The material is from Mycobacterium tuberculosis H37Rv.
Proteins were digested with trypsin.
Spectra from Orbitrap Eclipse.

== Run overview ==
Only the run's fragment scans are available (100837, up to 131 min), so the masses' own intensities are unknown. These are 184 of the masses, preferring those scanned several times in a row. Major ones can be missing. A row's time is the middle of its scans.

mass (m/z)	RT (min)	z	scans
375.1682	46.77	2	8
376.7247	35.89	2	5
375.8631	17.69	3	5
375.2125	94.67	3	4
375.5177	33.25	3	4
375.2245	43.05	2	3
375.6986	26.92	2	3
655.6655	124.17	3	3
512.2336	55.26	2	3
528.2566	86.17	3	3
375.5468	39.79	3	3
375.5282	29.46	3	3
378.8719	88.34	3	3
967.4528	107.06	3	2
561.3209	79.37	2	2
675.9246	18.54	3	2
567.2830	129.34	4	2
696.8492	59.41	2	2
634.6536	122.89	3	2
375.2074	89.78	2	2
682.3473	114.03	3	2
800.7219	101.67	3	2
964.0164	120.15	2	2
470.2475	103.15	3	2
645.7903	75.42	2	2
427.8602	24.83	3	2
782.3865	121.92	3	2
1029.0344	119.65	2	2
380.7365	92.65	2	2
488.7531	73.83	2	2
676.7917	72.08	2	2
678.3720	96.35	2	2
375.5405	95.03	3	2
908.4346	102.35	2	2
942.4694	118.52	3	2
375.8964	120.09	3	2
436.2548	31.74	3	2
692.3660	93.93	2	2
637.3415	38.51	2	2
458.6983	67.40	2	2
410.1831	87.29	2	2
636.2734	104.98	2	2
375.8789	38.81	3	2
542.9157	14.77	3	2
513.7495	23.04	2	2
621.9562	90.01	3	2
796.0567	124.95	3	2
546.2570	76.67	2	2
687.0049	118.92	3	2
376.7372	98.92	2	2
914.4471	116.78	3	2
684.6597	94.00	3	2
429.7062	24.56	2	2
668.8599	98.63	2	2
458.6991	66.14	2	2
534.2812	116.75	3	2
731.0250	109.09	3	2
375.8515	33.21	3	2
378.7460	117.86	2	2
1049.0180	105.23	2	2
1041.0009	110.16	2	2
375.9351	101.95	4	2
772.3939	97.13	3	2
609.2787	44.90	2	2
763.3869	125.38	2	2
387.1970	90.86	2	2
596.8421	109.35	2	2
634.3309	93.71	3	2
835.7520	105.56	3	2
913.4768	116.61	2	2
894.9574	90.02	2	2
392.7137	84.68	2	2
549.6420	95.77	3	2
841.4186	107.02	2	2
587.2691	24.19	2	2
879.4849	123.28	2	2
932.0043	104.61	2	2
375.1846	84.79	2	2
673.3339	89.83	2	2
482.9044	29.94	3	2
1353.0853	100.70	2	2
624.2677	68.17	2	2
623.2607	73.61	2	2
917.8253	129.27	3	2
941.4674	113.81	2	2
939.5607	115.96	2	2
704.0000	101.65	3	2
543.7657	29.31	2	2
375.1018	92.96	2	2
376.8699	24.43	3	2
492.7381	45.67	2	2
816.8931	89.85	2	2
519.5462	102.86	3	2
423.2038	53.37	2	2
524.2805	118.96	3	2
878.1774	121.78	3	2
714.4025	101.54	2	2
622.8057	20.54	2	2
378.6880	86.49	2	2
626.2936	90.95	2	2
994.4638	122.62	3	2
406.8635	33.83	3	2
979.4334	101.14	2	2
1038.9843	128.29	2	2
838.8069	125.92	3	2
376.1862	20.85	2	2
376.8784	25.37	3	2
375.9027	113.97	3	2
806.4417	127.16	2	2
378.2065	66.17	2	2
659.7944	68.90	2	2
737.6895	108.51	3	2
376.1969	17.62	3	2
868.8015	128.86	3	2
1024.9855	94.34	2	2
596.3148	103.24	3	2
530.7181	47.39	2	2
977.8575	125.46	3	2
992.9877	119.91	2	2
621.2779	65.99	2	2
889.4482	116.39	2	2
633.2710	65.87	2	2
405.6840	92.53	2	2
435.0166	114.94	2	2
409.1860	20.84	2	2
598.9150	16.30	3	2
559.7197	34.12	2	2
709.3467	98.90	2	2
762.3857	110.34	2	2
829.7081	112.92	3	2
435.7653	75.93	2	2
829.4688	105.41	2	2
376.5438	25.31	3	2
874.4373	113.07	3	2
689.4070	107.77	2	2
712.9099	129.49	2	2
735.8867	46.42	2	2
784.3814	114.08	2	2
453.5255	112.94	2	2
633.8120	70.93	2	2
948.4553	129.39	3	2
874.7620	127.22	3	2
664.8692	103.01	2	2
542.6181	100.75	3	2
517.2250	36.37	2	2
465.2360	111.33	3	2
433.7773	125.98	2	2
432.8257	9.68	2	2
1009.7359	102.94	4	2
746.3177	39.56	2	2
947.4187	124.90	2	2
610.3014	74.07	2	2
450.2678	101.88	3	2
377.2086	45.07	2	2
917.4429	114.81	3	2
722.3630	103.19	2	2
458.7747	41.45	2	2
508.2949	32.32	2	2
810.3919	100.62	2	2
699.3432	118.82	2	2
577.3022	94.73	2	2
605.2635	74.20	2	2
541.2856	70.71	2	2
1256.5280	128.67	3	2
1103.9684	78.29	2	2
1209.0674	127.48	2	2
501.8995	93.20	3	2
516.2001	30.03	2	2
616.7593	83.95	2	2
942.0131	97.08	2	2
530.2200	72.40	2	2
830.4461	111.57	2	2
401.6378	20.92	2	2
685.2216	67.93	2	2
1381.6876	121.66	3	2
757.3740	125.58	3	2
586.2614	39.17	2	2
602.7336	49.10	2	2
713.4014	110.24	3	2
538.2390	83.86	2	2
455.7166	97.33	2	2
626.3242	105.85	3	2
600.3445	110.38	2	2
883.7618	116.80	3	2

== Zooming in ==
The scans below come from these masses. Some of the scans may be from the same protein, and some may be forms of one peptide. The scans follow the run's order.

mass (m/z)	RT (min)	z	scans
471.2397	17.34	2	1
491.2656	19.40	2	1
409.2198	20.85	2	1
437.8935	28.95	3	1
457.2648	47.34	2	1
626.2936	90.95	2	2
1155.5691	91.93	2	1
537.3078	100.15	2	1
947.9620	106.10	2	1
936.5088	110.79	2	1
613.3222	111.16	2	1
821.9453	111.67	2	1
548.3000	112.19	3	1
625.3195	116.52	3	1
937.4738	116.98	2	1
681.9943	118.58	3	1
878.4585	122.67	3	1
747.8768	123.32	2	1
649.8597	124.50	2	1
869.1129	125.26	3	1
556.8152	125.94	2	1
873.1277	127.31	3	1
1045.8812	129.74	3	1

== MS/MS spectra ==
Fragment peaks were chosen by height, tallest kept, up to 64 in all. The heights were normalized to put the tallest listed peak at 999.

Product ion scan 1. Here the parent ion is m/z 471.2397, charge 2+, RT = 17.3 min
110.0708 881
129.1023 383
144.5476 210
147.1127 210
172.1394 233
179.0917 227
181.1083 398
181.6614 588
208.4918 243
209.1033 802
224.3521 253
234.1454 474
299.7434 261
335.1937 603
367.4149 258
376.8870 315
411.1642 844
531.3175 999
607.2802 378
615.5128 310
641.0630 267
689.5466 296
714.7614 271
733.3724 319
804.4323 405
Top hit: HASDPVTSK
Confidence in the match: 0.99
Protein: 2-isopropylmalate synthase (leuA, P9WQB3)
Fragment matches: y5 at 531.3175, H immonium at 110.0708, b4 at 411.1642, b2 at 209.1033, y3 at 335.1937, y2 at 234.1454, a2 at 181.1083, y1-H2O at 129.1023, b6 at 607.2802, y7 at 733.3724, y1 at 147.1127

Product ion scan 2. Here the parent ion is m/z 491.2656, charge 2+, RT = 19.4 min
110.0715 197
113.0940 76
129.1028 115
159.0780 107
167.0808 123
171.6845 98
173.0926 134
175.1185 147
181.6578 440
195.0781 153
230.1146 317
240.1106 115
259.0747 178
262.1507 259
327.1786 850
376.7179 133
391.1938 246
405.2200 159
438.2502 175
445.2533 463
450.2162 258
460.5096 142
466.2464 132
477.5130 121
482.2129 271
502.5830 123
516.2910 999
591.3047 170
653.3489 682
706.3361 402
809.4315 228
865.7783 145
Top hit: TAGVHAAAAGR
Confidence in the match: 0.99
Protein: Transcriptional regulatory protein EmbR (embR, P9WGJ9)
Fragment matches: y6 at 516.2910, y7²⁺ at 327.1786, y7 at 653.3489, y5 at 445.2533, b3 at 230.1146, H immonium at 110.0715, a5 at 438.2502, y9²⁺ at 405.2200, y1 at 175.1185, b2 at 173.0926, b5 at 466.2464

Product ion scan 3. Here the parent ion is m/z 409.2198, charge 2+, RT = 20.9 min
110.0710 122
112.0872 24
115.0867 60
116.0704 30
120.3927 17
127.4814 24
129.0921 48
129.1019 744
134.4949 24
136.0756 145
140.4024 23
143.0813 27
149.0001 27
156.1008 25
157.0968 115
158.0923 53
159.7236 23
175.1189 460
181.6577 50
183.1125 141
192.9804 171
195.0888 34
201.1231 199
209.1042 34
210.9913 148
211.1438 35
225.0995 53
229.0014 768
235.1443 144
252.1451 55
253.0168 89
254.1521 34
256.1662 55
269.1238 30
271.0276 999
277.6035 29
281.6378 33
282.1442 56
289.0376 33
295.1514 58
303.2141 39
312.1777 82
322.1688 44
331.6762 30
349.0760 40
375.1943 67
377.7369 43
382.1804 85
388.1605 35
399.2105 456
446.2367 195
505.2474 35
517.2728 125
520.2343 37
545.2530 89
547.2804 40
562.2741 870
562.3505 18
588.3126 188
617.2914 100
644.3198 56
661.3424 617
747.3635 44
Top hit: GVVYSHR
Confidence in the match: 0.99
Protein: Long-chain-fatty-acid--CoA ligase FadD13 (fadD14, O53406)
Fragment matches: y4 at 562.2741, a2 at 129.1019, y5 at 661.3424, y1 at 175.1189, y3 at 399.2105, Y immonium at 136.0756, H immonium at 110.0710, b2 at 157.0968, y4-NH3 at 545.2530, y3-NH3 at 382.1804, y2 at 312.1777, y2-NH3 at 295.1514, y5-NH3 at 644.3198, b3 at 256.1662, int. SH at 225.0995, y1-NH3 at 158.0923, int. YSH at 388.1605, y4²⁺ at 281.6378, R-NH3 immonium at 112.0872

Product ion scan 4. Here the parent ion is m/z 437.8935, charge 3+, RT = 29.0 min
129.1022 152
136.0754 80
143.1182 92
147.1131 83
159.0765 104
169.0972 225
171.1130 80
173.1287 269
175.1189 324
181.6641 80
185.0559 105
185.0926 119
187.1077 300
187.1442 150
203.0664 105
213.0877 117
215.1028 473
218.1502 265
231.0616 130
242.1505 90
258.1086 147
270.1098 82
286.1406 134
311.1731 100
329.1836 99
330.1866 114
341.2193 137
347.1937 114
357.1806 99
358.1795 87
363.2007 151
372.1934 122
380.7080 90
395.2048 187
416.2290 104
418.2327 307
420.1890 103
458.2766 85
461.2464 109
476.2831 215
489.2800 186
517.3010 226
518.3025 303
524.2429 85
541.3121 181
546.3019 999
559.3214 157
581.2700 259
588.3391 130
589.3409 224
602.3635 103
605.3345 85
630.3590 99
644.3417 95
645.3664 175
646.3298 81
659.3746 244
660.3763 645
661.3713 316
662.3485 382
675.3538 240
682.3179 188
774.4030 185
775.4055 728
Top hit: RTVTTATGEGYR
Confidence in the match: 0.90
Protein: Long-chain-fatty-acid--CoA ligase FadD13 (fadD14, O53406)
Fragment matches: y1 at 175.1189, y5 at 581.2700, y6 at 682.3179, y3 at 395.2048, b5-H2O at 541.3121, b5 at 559.3214, a6 at 602.3635, b6 at 630.3590, b4 at 458.2766, y4 at 524.2429, Y immonium at 136.0754
Likely interfering peptide: VDAAVAEAK (2+), giving y1 at 147.1131, b2 at 215.1028, y2 at 218.1502, b3 at 286.1406, y3 at 347.1937, b4 at 357.1806, y4 at 418.2327, y5 at 517.3010, y6 at 588.3391, y7 at 659.3746, y8 at 774.4030

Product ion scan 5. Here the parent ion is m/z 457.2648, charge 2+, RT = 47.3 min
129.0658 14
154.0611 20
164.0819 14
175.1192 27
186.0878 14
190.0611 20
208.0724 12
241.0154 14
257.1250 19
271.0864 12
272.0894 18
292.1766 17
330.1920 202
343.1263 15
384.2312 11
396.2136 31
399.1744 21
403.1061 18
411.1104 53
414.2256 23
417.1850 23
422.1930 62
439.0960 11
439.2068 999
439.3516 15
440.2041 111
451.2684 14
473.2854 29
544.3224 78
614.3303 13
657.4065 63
Top hit: AGQLANALR
Confidence in the match: 0.90
Protein: Long-chain-fatty-acid--CoA ligase FadD13 (fadD14, O53406)
Fragment matches: y5 at 544.3224, y6 at 657.4065, y4 at 473.2854, y1 at 175.1192, b3 at 257.1250, b2 at 129.0658

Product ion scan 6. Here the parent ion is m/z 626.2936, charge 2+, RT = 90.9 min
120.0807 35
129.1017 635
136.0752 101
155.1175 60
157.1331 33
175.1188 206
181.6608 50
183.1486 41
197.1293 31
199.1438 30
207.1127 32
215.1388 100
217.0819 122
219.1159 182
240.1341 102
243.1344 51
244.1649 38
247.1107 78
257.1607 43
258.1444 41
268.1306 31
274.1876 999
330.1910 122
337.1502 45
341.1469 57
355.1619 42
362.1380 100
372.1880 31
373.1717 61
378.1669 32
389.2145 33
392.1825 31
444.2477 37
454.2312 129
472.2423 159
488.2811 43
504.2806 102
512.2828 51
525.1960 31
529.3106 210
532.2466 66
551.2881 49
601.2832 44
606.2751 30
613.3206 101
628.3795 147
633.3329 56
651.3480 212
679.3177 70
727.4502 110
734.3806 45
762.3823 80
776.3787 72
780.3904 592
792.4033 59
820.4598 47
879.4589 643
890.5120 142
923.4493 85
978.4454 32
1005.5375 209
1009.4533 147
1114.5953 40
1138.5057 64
Top hit: IEGC(cam)LFGNGER
Confidence in the match: 0.90
Protein: 2-isopropylmalate synthase (leuA, P9WQB3)
Fragment matches: y1 at 175.1188, y9 at 1009.4533, a2 at 215.1388, y6 at 679.3177, y5 at 532.2466, y10 at 1138.5057, y7 at 792.4033, b2 at 243.1344, F immonium at 120.0807
Likely interfering peptide: DEKVEYVDVR (2+), giving y2 at 274.1876, b3 at 373.1717, y3 at 389.2145, b4 at 472.2423, y4 at 488.2811, b5 at 601.2832, y5 at 651.3480, y6 at 780.3904, y7 at 879.4589, b8 at 978.4454

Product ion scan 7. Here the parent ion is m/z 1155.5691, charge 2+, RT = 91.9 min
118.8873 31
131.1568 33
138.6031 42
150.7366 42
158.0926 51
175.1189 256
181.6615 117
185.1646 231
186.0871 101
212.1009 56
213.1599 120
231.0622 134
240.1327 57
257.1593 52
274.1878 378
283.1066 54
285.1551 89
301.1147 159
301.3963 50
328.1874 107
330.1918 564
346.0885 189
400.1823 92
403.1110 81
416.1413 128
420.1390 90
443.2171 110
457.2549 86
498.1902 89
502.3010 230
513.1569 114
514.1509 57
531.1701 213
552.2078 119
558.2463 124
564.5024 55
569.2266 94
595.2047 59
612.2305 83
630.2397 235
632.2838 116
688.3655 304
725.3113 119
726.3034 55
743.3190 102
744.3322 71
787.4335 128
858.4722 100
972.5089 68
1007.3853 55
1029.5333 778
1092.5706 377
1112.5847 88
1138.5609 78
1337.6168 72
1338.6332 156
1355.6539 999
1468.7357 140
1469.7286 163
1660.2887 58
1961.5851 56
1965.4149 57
Top hit: IVDDDGQVLPNDGNAVGEVEVR
Confidence in the match: 0.99
Protein: Long-chain-fatty-acid--CoA ligase FadD13 (fadD14, O53406)
Fragment matches: y13 at 1355.6539, y10 at 1029.5333, y2 at 274.1878, y6 at 688.3655, y1 at 175.1189, a2 at 185.1646, y4 at 502.3010, int. DDD at 346.0885, y14 M+1 at 1469.7286, int. DGQ at 301.1147, b13 at 1338.6332, y14 at 1468.7357, int. DD at 231.0622, int. DDGQ at 416.1413, y7 at 787.4335, b5 at 558.2463, b2 at 213.1599, b7-H2O at 725.3113, b4 at 443.2171, b3 at 328.1874, b7 at 743.3190, int. GQ at 186.0871, y8 at 858.4722, int. DGQV at 400.1823, int. GQV at 285.1551, int. DDDG at 403.1110, y9 at 972.5089, b7-NH3 at 726.3034, y2-NH3 at 257.1593, y1-NH3 at 158.0926

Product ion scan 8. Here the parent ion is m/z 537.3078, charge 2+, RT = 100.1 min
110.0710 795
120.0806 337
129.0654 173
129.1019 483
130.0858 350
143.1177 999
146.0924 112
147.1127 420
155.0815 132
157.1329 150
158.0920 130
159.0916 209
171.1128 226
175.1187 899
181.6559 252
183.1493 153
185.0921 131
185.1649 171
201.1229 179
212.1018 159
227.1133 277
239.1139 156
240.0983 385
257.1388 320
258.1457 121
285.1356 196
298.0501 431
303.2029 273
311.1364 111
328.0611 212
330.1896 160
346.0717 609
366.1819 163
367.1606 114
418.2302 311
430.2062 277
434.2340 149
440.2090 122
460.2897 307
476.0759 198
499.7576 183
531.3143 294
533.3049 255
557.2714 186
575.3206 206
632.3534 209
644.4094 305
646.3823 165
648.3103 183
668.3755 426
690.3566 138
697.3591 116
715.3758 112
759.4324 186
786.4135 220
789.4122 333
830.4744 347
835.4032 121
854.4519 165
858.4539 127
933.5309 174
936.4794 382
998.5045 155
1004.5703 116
Top hit: SRADALTAIR
Confidence in the match: 0.99
Protein: Probable enoyl-CoA hydratase EchA3 (Enoyl hydrase) (Unsaturated acyl-CoA hydratase) (Crotonase) (echA3, I6Y8B5)
Fragment matches: y1 at 175.1187, y8 at 830.4744, y4 at 460.2897, y6 at 644.4094, b4 at 430.2062, b2-NH3 at 227.1133, b8 at 786.4135, y7 at 759.4324, y1-NH3 at 158.0920, b7-H2O at 697.3591, b7 at 715.3758
Likely interfering peptide: AVQQADGSWHIDGVK (3+), giving y1 at 147.1127, b2 at 171.1128, y3 at 303.2029, y4 at 418.2302, y5 at 531.3143, y6 at 668.3755, y7 at 854.4519, y9 at 998.5045

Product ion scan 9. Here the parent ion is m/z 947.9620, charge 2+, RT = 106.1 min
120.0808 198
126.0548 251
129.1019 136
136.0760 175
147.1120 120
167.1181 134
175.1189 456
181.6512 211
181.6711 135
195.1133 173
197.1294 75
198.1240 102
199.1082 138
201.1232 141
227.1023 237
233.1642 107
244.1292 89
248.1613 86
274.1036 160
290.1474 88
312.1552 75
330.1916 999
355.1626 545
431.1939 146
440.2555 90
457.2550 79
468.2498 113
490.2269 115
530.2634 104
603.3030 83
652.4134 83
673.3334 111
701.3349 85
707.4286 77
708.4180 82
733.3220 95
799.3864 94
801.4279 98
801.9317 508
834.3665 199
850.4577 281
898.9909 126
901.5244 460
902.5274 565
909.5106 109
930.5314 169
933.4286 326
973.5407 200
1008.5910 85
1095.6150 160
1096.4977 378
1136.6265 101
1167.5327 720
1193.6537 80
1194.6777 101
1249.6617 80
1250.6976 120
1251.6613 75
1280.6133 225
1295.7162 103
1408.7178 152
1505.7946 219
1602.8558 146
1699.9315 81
Top hit: LFPEQIAYVTNEAEDR
Confidence in the match: 0.99
Protein: Long-chain-fatty-acid--CoA ligase FadD13 (fadD14, O53406)
Fragment matches: y10 at 1167.5327, int. PEQ at 355.1626, y1 at 175.1189, y9 at 1096.4977, y8 at 933.4286, y11 at 1280.6133, y7 at 834.3665, F immonium at 120.0808, Y immonium at 136.0760, y4 at 490.2269, int. PEQI at 468.2498, a2 at 233.1642, y6 at 733.3220, y2 at 290.1474

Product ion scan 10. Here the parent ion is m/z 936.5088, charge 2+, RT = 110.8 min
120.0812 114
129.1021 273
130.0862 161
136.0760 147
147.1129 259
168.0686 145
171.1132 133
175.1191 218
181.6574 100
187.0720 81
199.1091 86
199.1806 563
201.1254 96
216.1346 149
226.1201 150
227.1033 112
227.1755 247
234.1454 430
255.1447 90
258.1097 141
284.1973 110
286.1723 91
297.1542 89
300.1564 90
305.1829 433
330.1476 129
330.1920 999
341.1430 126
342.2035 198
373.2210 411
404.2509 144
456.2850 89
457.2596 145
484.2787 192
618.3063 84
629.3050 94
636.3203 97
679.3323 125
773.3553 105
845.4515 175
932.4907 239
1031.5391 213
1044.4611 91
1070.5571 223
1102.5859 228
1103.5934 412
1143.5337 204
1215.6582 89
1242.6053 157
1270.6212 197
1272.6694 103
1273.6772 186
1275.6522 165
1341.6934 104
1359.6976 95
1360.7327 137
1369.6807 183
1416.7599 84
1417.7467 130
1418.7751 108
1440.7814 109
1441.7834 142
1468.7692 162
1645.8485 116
Top hit: ILGEALGDDRTEVVVASK
Confidence in the match: 0.99
Protein: Uncharacterized oxidoreductase Rv2298 (Rv2298, P9WQA7)
Fragment matches: a2 at 199.1806, y3 at 305.1829, y2 at 234.1454, y10 at 1103.5934, y1-H2O at 129.1021, y1 at 147.1129, b2 at 227.1755, b12 at 1270.6212, b5 at 484.2787, b13 at 1369.6807, y12 at 1275.6522, b14 at 1468.7692, y1-NH3 at 130.0862, y2-H2O at 216.1346, y4 at 404.2509, y14-H2O at 1441.7834, int. GEA at 258.1097, y16 at 1645.8485, b3 at 284.1973, int. LGE at 300.1564, a5 at 456.2850

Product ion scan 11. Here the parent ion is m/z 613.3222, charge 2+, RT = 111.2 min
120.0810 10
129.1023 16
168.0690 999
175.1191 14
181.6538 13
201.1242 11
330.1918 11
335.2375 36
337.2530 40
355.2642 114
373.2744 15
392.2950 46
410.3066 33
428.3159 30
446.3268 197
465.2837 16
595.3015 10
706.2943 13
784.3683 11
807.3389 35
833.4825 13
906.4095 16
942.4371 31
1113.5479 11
Top hit: IGLGTW(kyn)QFGSR
Confidence in the match: 0.35
Protein: Uncharacterized oxidoreductase Rv2298 (Rv2298, P9WQA7), if the peptide is right
Fragment matches: y8 at 942.4371, y1 at 175.1191, y6 at 784.3683, F immonium at 120.0810

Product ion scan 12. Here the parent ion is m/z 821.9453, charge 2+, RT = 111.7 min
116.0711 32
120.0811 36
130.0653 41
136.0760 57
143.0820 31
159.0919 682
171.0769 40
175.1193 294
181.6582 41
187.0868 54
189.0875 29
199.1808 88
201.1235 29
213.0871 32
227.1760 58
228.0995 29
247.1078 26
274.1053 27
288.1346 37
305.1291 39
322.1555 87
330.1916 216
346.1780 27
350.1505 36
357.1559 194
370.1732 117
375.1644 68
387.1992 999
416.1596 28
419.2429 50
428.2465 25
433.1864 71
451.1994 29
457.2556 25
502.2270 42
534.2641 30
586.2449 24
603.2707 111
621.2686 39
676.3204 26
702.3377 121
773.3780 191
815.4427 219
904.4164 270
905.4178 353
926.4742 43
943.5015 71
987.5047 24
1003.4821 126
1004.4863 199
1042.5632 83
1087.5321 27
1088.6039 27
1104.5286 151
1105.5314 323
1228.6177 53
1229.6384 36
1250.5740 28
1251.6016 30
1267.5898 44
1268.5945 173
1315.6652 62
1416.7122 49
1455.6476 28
Top hit: ILTSGEVQPAIDMLR
Confidence in the match: 0.99
Protein: Probable enoyl-CoA hydratase EchA3 (Enoyl hydrase) (Unsaturated acyl-CoA hydratase) (Crotonase) (echA3, I6Y8B5)
Fragment matches: y1 at 175.1193, y7 at 815.4427, a2 at 199.1808, y9 at 1042.5632, y8 at 943.5015, y12 at 1315.6652, b2 at 227.1760, y11 at 1228.6177, y3 at 419.2429, y13 at 1416.7122, y8-NH3 at 926.4742, y4 at 534.2641
Likely interfering peptide: STWYTVMAVTDPDR (2+), giving b2 at 189.0875, b3 at 375.1644, y3 at 387.1992, y4 at 502.2270, y5 at 603.2707, y6 at 702.3377, y7 at 773.3780, y8 at 904.4164, y9 at 1003.4821, y10 at 1104.5286, y11 at 1267.5898

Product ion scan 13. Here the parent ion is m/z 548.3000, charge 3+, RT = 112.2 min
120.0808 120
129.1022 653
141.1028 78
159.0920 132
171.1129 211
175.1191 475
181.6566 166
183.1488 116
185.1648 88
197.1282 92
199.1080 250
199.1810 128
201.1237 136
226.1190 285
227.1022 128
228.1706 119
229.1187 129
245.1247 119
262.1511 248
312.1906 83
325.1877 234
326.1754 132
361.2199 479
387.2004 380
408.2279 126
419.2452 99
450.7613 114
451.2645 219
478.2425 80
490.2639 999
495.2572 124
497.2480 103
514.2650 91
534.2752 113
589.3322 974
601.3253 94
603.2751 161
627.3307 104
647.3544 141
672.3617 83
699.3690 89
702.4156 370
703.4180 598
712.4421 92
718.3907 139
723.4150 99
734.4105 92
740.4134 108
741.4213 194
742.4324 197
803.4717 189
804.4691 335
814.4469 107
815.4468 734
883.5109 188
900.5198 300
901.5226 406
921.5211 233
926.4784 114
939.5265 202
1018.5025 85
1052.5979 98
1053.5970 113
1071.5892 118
Same neutral mass as scan 12, at another charge. Shared peaks include scan 12's y1, y3, y4 and y7.
Top hit: ILTSGEVQPAIDMLR
Confidence in the match: 0.99
Protein: Probable enoyl-CoA hydratase EchA3 (Enoyl hydrase) (Unsaturated acyl-CoA hydratase) (Crotonase) (echA3, I6Y8B5)
Fragment matches: y7 at 815.4468, y1 at 175.1191, y5 at 647.3544, y6 at 718.3907, a2 at 199.1810, y7²⁺ at 408.2279, y8-NH3 at 926.4784, y4 at 534.2752, y3 at 419.2452, b6 at 601.3253
Likely interfering peptide: KVPQVSTPTLVEVSR (3+), giving b2 at 228.1706, y2 at 262.1511, y3 at 361.2199, y4 at 490.2639, y5 at 589.3322, y6 at 702.4156, y8 at 900.5198

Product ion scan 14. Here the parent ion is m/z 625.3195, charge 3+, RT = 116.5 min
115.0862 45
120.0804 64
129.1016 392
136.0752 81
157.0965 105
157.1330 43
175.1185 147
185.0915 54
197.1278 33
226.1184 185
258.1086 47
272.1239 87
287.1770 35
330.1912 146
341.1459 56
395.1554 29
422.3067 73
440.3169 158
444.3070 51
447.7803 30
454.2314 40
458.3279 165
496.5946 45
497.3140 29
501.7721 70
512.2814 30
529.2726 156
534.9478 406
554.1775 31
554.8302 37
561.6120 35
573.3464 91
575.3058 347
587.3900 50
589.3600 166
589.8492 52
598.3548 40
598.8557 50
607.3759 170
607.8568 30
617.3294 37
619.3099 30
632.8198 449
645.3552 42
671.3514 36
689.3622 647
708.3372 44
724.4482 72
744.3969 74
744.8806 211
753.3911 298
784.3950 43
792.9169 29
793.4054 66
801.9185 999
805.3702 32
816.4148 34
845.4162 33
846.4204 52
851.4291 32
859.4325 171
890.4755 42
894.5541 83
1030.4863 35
Top hit: GVDPQIDFSNIDEIRR
Confidence in the match: 0.99
Protein: 2-isopropylmalate synthase (leuA, P9WQB3)
Fragment matches: y13²⁺ at 801.9185, y11²⁺ at 689.3622, y10²⁺ at 632.8198, y13³⁺ at 534.9478, a2 at 129.1016, y9²⁺ at 575.3058, y12²⁺ at 753.3911, y12-NH3²⁺ at 744.8806, int. PQ at 226.1184, y14²⁺ at 859.4325, y1 at 175.1185, b2 at 157.0965, y4 at 573.3464, b3 at 272.1239, y8²⁺ at 501.7721, y13-NH3²⁺ at 793.4054, F immonium at 120.0804, int. DPQ at 341.1459, y3 at 444.3070, int. DPQI at 454.2314, y5-NH3 at 671.3514, y4²⁺ at 287.1770, precursor-H2O³⁺ at 619.3099, y13-H2O²⁺ at 792.9169

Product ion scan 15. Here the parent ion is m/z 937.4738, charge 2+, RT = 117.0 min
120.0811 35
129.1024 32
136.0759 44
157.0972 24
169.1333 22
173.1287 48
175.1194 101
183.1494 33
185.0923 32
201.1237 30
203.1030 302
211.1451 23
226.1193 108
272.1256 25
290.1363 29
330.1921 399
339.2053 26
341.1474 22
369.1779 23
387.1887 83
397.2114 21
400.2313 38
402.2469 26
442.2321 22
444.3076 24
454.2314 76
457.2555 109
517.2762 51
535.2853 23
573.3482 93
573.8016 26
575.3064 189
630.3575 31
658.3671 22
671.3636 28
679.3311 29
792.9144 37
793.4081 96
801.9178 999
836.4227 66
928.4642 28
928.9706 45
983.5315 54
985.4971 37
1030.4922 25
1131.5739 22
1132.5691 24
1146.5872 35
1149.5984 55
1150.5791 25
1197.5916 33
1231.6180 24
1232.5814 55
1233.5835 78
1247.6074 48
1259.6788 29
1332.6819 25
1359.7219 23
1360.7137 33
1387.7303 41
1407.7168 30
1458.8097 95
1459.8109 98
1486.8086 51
Same neutral mass as scan 14, at another charge and at about the same time. Recurring here: scan 14's b2, b3, y1, y3, y4, y9²⁺ and y13²⁺.
Top hit: GVDPQIDFSNIDEIRR
Confidence in the match: 0.90
Protein: 2-isopropylmalate synthase (leuA, P9WQB3)
Fragment matches: y13²⁺ at 801.9178, y9²⁺ at 575.3064, int. PQ at 226.1193, y1 at 175.1194, y13-NH3²⁺ at 793.4081, y4 at 573.3482, int. DPQI at 454.2314, y9 at 1149.5984, y10-NH3 at 1247.6074, precursor-NH3²⁺ at 928.9706, y13-H2O²⁺ at 792.9144, F immonium at 120.0811, a2 at 129.1024, precursor-H2O²⁺ at 928.4642, int. PQI at 339.2053, b3 at 272.1256, b2 at 157.0972, y9-NH3 at 1132.5691, y3 at 444.3076, b4 at 369.1779, int. DPQ at 341.1474

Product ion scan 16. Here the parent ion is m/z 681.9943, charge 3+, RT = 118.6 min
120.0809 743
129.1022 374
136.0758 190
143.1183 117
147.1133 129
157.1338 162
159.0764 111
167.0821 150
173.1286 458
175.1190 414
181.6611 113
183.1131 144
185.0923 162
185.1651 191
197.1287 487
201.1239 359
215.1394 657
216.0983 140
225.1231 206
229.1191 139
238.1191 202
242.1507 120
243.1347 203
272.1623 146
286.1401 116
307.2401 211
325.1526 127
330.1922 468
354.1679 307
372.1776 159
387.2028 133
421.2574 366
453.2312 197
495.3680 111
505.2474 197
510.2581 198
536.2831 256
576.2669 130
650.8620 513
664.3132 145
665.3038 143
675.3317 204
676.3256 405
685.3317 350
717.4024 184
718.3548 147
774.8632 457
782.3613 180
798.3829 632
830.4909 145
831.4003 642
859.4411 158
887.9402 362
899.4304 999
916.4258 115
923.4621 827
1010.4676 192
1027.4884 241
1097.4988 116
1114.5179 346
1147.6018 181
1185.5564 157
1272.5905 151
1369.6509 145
Top hit: EIEVGFPSASQTDFDFVR
Confidence in the match: 0.99
Protein: 2-isopropylmalate synthase (leuA, P9WQB3)
Fragment matches: y7 at 899.4304, F immonium at 120.0809, a2 at 215.1394, y6 at 798.3829, y1 at 175.1190, precursor-NH3³⁺ at 676.3256, y3 at 421.2574, int. EV-CO at 201.1239, y12²⁺ at 685.3317, y9 at 1114.5179, b3-H2O at 354.1679, y4 at 536.2831, y8 at 1027.4884, b2-H2O at 225.1231, b6 at 675.3317, b2 at 243.1347, b5-H2O at 510.2581, y8-H2O²⁺ at 505.2474, b4-H2O at 453.2312, y8-NH3 at 1010.4676, int. PS at 185.0923, b3 at 372.1776, y10 at 1185.5564, y11 at 1272.5905, int. PS-H2O at 167.0821, y12 at 1369.6509, int. SQ at 216.0983, int. EV at 229.1191, int. EVG at 286.1401, y9-NH3 at 1097.4988, int. SA at 159.0764

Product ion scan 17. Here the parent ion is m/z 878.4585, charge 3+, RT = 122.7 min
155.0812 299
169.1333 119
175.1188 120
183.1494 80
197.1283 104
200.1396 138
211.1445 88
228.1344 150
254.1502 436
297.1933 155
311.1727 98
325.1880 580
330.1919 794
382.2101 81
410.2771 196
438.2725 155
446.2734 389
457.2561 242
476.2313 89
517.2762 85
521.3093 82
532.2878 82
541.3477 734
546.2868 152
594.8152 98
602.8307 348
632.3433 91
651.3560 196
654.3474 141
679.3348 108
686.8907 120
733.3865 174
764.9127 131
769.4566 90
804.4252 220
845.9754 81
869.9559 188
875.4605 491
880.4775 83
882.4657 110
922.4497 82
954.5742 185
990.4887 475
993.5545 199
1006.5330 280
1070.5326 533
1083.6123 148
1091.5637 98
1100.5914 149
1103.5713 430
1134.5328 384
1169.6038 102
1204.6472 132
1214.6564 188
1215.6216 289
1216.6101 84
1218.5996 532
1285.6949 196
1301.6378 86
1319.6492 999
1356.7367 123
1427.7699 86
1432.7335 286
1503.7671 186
Top hit: IPLYQIHQPNPVVPDSVIM(ox)PGM(ox)R
Confidence in the match: 0.90
Protein: Uncharacterized oxidoreductase Rv2298 (Rv2298, P9WQA7)
Fragment matches: y10-CH4SO at 1070.5326, y10 at 1134.5328, b10²⁺ at 602.8307, b8 at 993.5545, b11²⁺ at 651.3560, b10 at 1204.6472, y1 at 175.1188, y11-CH4SO at 1169.6038, y4 at 476.2313, b2 at 211.1445, y8 at 922.4497, a2 at 183.1494
Likely interfering peptide: NLTAAAMEGKLDPVIGR (2+), giving b2 at 228.1344, y5 at 541.3477, y7 at 769.4566, y9 at 954.5742, y10 at 1083.6123, y11 at 1214.6564, y12 at 1285.6949, y13 at 1356.7367, y14 at 1427.7699

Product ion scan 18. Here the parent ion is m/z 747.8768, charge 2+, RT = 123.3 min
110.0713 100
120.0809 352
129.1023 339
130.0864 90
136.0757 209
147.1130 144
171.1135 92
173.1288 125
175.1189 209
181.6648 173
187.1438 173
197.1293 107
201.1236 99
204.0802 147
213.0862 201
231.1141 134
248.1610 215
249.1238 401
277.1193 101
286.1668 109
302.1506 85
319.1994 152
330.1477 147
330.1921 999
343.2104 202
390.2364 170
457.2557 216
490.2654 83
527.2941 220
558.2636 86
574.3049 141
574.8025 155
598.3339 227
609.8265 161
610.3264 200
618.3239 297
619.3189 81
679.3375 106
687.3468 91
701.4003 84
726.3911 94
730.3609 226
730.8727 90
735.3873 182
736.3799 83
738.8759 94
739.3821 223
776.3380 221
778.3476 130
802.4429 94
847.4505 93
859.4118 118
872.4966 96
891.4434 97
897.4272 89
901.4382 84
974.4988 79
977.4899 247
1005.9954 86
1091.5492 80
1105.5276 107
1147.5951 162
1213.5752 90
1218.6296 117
Top hit: EFAGLNQHAHAATK
Confidence in the match: 0.99
Protein: Probable enoyl-CoA hydratase EchA3 (Enoyl hydrase) (Unsaturated acyl-CoA hydratase) (Crotonase) (echA3, I6Y8B5)
Fragment matches: a2 at 249.1238, F immonium at 120.0809, y1-H2O at 129.1023, y9 at 977.4899, y6 at 598.3339, y5 at 527.2941, y2 at 248.1610, y12²⁺ M+1 at 610.3264, y7 at 735.3873, y4 at 390.2364, y11 at 1147.5951, y12²⁺ at 609.8265, y11²⁺ M+1 at 574.8025, y3 at 319.1994, b3-H2O at 330.1477, y1 at 147.1130, y11²⁺ at 574.3049, y12 at 1218.6296, b10 at 1105.5276, b2 at 277.1193, H immonium at 110.0713, precursor-H2O²⁺ at 738.8759, y1-NH3 at 130.0864, b8 at 897.4272

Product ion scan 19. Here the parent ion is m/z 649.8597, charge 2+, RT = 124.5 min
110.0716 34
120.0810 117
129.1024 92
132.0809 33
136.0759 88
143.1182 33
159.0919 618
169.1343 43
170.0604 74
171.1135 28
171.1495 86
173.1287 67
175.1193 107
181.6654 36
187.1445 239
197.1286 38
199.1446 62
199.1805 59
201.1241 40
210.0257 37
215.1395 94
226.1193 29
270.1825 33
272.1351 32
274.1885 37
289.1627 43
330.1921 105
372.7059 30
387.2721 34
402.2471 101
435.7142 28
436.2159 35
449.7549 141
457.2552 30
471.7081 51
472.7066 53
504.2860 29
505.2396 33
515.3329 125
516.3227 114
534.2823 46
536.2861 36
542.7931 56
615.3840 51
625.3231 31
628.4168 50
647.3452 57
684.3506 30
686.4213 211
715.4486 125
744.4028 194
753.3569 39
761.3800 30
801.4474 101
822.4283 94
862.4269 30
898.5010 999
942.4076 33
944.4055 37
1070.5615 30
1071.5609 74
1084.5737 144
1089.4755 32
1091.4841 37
Top hit: TLWPDAVELVR
Confidence in the match: 0.99
Protein: Thiazole synthase (thiG, P9WG73)
Fragment matches: y8 at 898.5010, W immonium at 159.0919, a2 at 187.1445, y6 at 686.4213, y9 at 1084.5737, y8²⁺ at 449.7549, y1 at 175.1193, y7 at 801.4474, b2 at 215.1395, y9²⁺ at 542.7931, y5 at 615.3840, y9-NH3²⁺ at 534.2823, b2-H2O at 197.1286, y2 at 274.1885, y3 at 387.2721, int. AV-CO at 143.1182, int. PDAVEL at 625.3231, int. AV at 171.1135

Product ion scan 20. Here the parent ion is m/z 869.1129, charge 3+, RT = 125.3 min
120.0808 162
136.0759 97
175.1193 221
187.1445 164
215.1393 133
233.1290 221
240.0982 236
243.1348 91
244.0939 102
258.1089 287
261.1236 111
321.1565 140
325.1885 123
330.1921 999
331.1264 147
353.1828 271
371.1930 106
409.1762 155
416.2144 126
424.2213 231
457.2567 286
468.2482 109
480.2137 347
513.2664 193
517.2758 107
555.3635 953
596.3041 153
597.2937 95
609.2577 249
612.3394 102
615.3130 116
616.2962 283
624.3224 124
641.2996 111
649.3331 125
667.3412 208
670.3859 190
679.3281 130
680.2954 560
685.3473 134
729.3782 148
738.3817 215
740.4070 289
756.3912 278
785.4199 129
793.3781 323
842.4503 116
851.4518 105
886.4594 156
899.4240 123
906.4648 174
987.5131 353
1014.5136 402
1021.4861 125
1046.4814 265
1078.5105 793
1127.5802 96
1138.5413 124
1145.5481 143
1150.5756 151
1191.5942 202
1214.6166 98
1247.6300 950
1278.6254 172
Top hit: AAEQLVDDGFVVLPYTTDDPVLAR isolated at M+1
Confidence in the match: 0.99
Protein: Thiazole synthase (thiG, P9WG73)
Fragment matches: y5 at 555.3635, y11 at 1247.6300, y9 at 987.5131, int. EQL-H2O at 353.1828, b10 at 1046.4814, y1 at 175.1193, b5 at 513.2664, y6 at 670.3859, F immonium at 120.0808, y8 at 886.4594, y10 at 1150.5756, b11 at 1145.5481, y7 at 785.4199, y11²⁺ at 624.3224, b9 at 899.4240, y11-H2O²⁺ at 615.3130, int. EQL at 371.1930, b6 at 612.3394, Y immonium at 136.0759

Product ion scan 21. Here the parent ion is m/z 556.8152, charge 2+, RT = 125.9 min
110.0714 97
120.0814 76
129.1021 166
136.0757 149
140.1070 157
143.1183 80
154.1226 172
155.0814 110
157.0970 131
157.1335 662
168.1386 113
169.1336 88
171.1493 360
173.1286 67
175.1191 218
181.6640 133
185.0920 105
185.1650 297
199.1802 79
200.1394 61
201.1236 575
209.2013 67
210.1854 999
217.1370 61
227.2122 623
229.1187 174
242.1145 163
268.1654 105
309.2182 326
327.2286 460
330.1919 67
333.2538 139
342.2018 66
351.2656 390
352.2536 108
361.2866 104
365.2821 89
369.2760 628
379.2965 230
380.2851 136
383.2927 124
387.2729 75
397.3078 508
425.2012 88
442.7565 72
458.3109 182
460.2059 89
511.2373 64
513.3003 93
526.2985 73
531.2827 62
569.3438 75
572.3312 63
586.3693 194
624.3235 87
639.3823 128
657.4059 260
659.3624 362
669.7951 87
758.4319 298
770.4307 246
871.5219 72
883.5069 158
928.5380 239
Top hit: SPGLVSFIHR
Confidence in the match: 0.99
Protein: Adenylate cyclase (ATP pyrophosphate-lyase) (Adenylyl cyclase) (Rv1647, P94982)
Fragment matches: y5 at 659.3624, y6 at 758.4319, y8 at 928.5380, y1 at 175.1191, b3 at 242.1145, a2 at 157.0970, b2 at 185.0920, H immonium at 110.0714, y9²⁺ at 513.3003, F immonium at 120.0814, y7 at 871.5219, y4 at 572.3312
Likely interfering peptide: DIIMLEHIK (2+), giving b2 at 229.1187, b3 at 342.2018, y4 at 526.2985, y5 at 639.3823, y7 at 883.5069

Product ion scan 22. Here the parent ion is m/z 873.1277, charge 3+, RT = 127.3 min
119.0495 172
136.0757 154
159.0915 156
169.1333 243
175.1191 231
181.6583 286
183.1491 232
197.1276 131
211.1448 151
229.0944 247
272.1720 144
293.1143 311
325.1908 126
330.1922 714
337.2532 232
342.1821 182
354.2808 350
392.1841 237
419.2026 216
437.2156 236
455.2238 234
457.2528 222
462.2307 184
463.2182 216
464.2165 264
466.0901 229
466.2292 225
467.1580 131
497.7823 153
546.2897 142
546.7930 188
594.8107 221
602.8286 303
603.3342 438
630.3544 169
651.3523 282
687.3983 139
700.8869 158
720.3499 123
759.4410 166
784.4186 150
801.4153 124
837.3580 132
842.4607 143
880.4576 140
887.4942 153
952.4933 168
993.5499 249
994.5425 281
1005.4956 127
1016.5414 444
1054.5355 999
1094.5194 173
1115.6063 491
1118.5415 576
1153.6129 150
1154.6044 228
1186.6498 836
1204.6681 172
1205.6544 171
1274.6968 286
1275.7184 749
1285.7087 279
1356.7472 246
Relative to scan 17, the neutral mass is about 15.99 Da lighter. Shared peaks include that scan's b2, b8, b10²⁺, b11²⁺ and y1. Moved by the same mass: that scan's y10 to 1118.5415.
Top hit: IPLYQIHQPNPVVPDSVIM(ox)PGMR
Confidence in the match: 0.65
Runners-up: IPLYQIHQPNPVVPDSVIMPGM(ox)R - 0.25
Positional isomers that this scan does not fully resolve.
Protein: Uncharacterized oxidoreductase Rv2298 (Rv2298, P9WQA7)
Fragment matches under the best match: y10-CH4SO at 1054.5355, b10-H2O at 1186.6498, y10 at 1118.5415, b10²⁺ M+1 at 603.3342, b10²⁺ at 602.8286, b11²⁺ at 651.3523, b8 at 993.5499, int. QPNP at 437.2156, a2 at 183.1491, y1 at 175.1191, b12²⁺ at 700.8869, Y immonium at 136.0757, b2 at 211.1448, y8-CH4SO at 842.4607, y6 at 720.3499

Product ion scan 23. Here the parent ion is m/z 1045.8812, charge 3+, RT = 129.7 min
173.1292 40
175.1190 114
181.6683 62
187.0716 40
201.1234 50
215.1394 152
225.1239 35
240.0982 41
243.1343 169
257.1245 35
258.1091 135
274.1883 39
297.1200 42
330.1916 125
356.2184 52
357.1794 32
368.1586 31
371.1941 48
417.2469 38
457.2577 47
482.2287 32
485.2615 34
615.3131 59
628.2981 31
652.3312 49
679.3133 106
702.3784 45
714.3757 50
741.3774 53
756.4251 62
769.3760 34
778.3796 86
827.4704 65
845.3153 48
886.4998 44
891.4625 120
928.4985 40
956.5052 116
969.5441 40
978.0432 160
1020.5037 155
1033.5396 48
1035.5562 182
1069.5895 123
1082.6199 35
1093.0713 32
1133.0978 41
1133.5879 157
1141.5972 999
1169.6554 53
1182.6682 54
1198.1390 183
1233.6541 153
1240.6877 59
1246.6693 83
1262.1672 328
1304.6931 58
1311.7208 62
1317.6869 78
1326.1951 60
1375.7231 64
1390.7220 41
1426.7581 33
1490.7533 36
Top hit: EIIEQGAIPDDVTIQVLTQC(cam)RPELIER
Confidence in the match: 0.99
Protein: 2-isopropylmalate synthase (leuA, P9WQB3)
Fragment matches: y19²⁺ at 1141.5972, y22²⁺ at 1262.1672, y20²⁺ at 1198.1390, y17²⁺ at 1035.5562, b2 at 243.1343, y16²⁺ at 978.0432, y21²⁺ at 1233.6541, a2 at 215.1394, int. EQ at 258.1091, y5²⁺ at 330.1916, y1 at 175.1190, y23-NH3²⁺ at 1317.6869, y6 at 756.4251, y23²⁺ at 1326.1951, b7 at 741.3774, b3 at 356.2184, int. VT at 201.1234, b6-H2O at 652.3312, int. IEQ at 371.1941, int. EQ-H2O at 240.0982, y24²⁺ at 1390.7220, int. VT-CO at 173.1292, y3 at 417.2469, b2-H2O at 225.1239, int. QGA at 257.1245, b4 at 485.2615, y18²⁺ at 1093.0713

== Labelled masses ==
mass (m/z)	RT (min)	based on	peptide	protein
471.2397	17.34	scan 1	HASDPVTSK	leuA
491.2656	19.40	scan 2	TAGVHAAAAGR	embR
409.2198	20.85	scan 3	GVVYSHR	fadD14
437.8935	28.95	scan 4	RTVTTATGEGYR	fadD14
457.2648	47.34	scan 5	AGQLANALR	fadD14
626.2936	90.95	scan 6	IEGC(cam)LFGNGER	leuA
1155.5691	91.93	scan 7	IVDDDGQVLPNDGNAVGEVEVR	fadD14
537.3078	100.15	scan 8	SRADALTAIR	echA3
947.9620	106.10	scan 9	LFPEQIAYVTNEAEDR	fadD14
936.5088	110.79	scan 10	ILGEALGDDRTEVVVASK	Rv2298
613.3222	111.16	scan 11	IGLGTW(kyn)QFGSR (only a guess)	Rv2298, if the peptide is right
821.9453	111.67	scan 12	ILTSGEVQPAIDMLR	echA3
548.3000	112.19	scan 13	ILTSGEVQPAIDMLR	echA3
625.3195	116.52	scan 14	GVDPQIDFSNIDEIRR	leuA
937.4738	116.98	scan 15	GVDPQIDFSNIDEIRR	leuA
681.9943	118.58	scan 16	EIEVGFPSASQTDFDFVR	leuA
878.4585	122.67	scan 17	IPLYQIHQPNPVVPDSVIM(ox)PGM(ox)R	Rv2298
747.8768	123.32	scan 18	EFAGLNQHAHAATK	echA3
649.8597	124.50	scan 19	TLWPDAVELVR	thiG
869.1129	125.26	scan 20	AAEQLVDDGFVVLPYTTDDPVLAR isolated at M+1	thiG
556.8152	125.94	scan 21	SPGLVSFIHR	Adenylate cyclase (ATP pyrophosphate-lyase) (Adenylyl cyclase) (P94982)
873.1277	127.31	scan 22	IPLYQIHQPNPVVPDSVIM(ox)PGMR (site uncertain)	Rv2298
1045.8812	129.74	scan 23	EIIEQGAIPDDVTIQVLTQC(cam)RPELIER	leuA

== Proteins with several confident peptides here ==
- Scans 1, 6, 14, 15, 16 and 23: 5 peptides of 2-isopropylmalate synthase (leuA, P9WQB3). These scans cover residues 109-153, 308-318, 335-350 and 608-616 of its 644 residues.
- Scans 3, 4, 5, 7 and 9: 5 peptides of Long-chain-fatty-acid--CoA ligase FadD13 (fadD14, O53406). These scans cover residues 26-37, 48-56, 97-112, 194-200 and 368-389 of its 543 residues.
- Scans 8, 12, 13 and 18: 3 peptides of Probable enoyl-CoA hydratase EchA3 (Enoyl hydrase) (Unsaturated acyl-CoA hydratase) (Crotonase) (echA3, I6Y8B5). These scans cover residues 66-80, 194-207 and 210-219 of its 231 residues.
- Scans 10, 17 and 22: 2 peptides of Uncharacterized oxidoreductase Rv2298 (Rv2298, P9WQA7). These scans cover residues 67-84 and 111-133 of its 323 residues. Scan 11 may belong here too.
- Scans 19 and 20: 2 peptides of Thiazole synthase (thiG, P9WG73). These scans cover residues 107-141 of its 252 residues.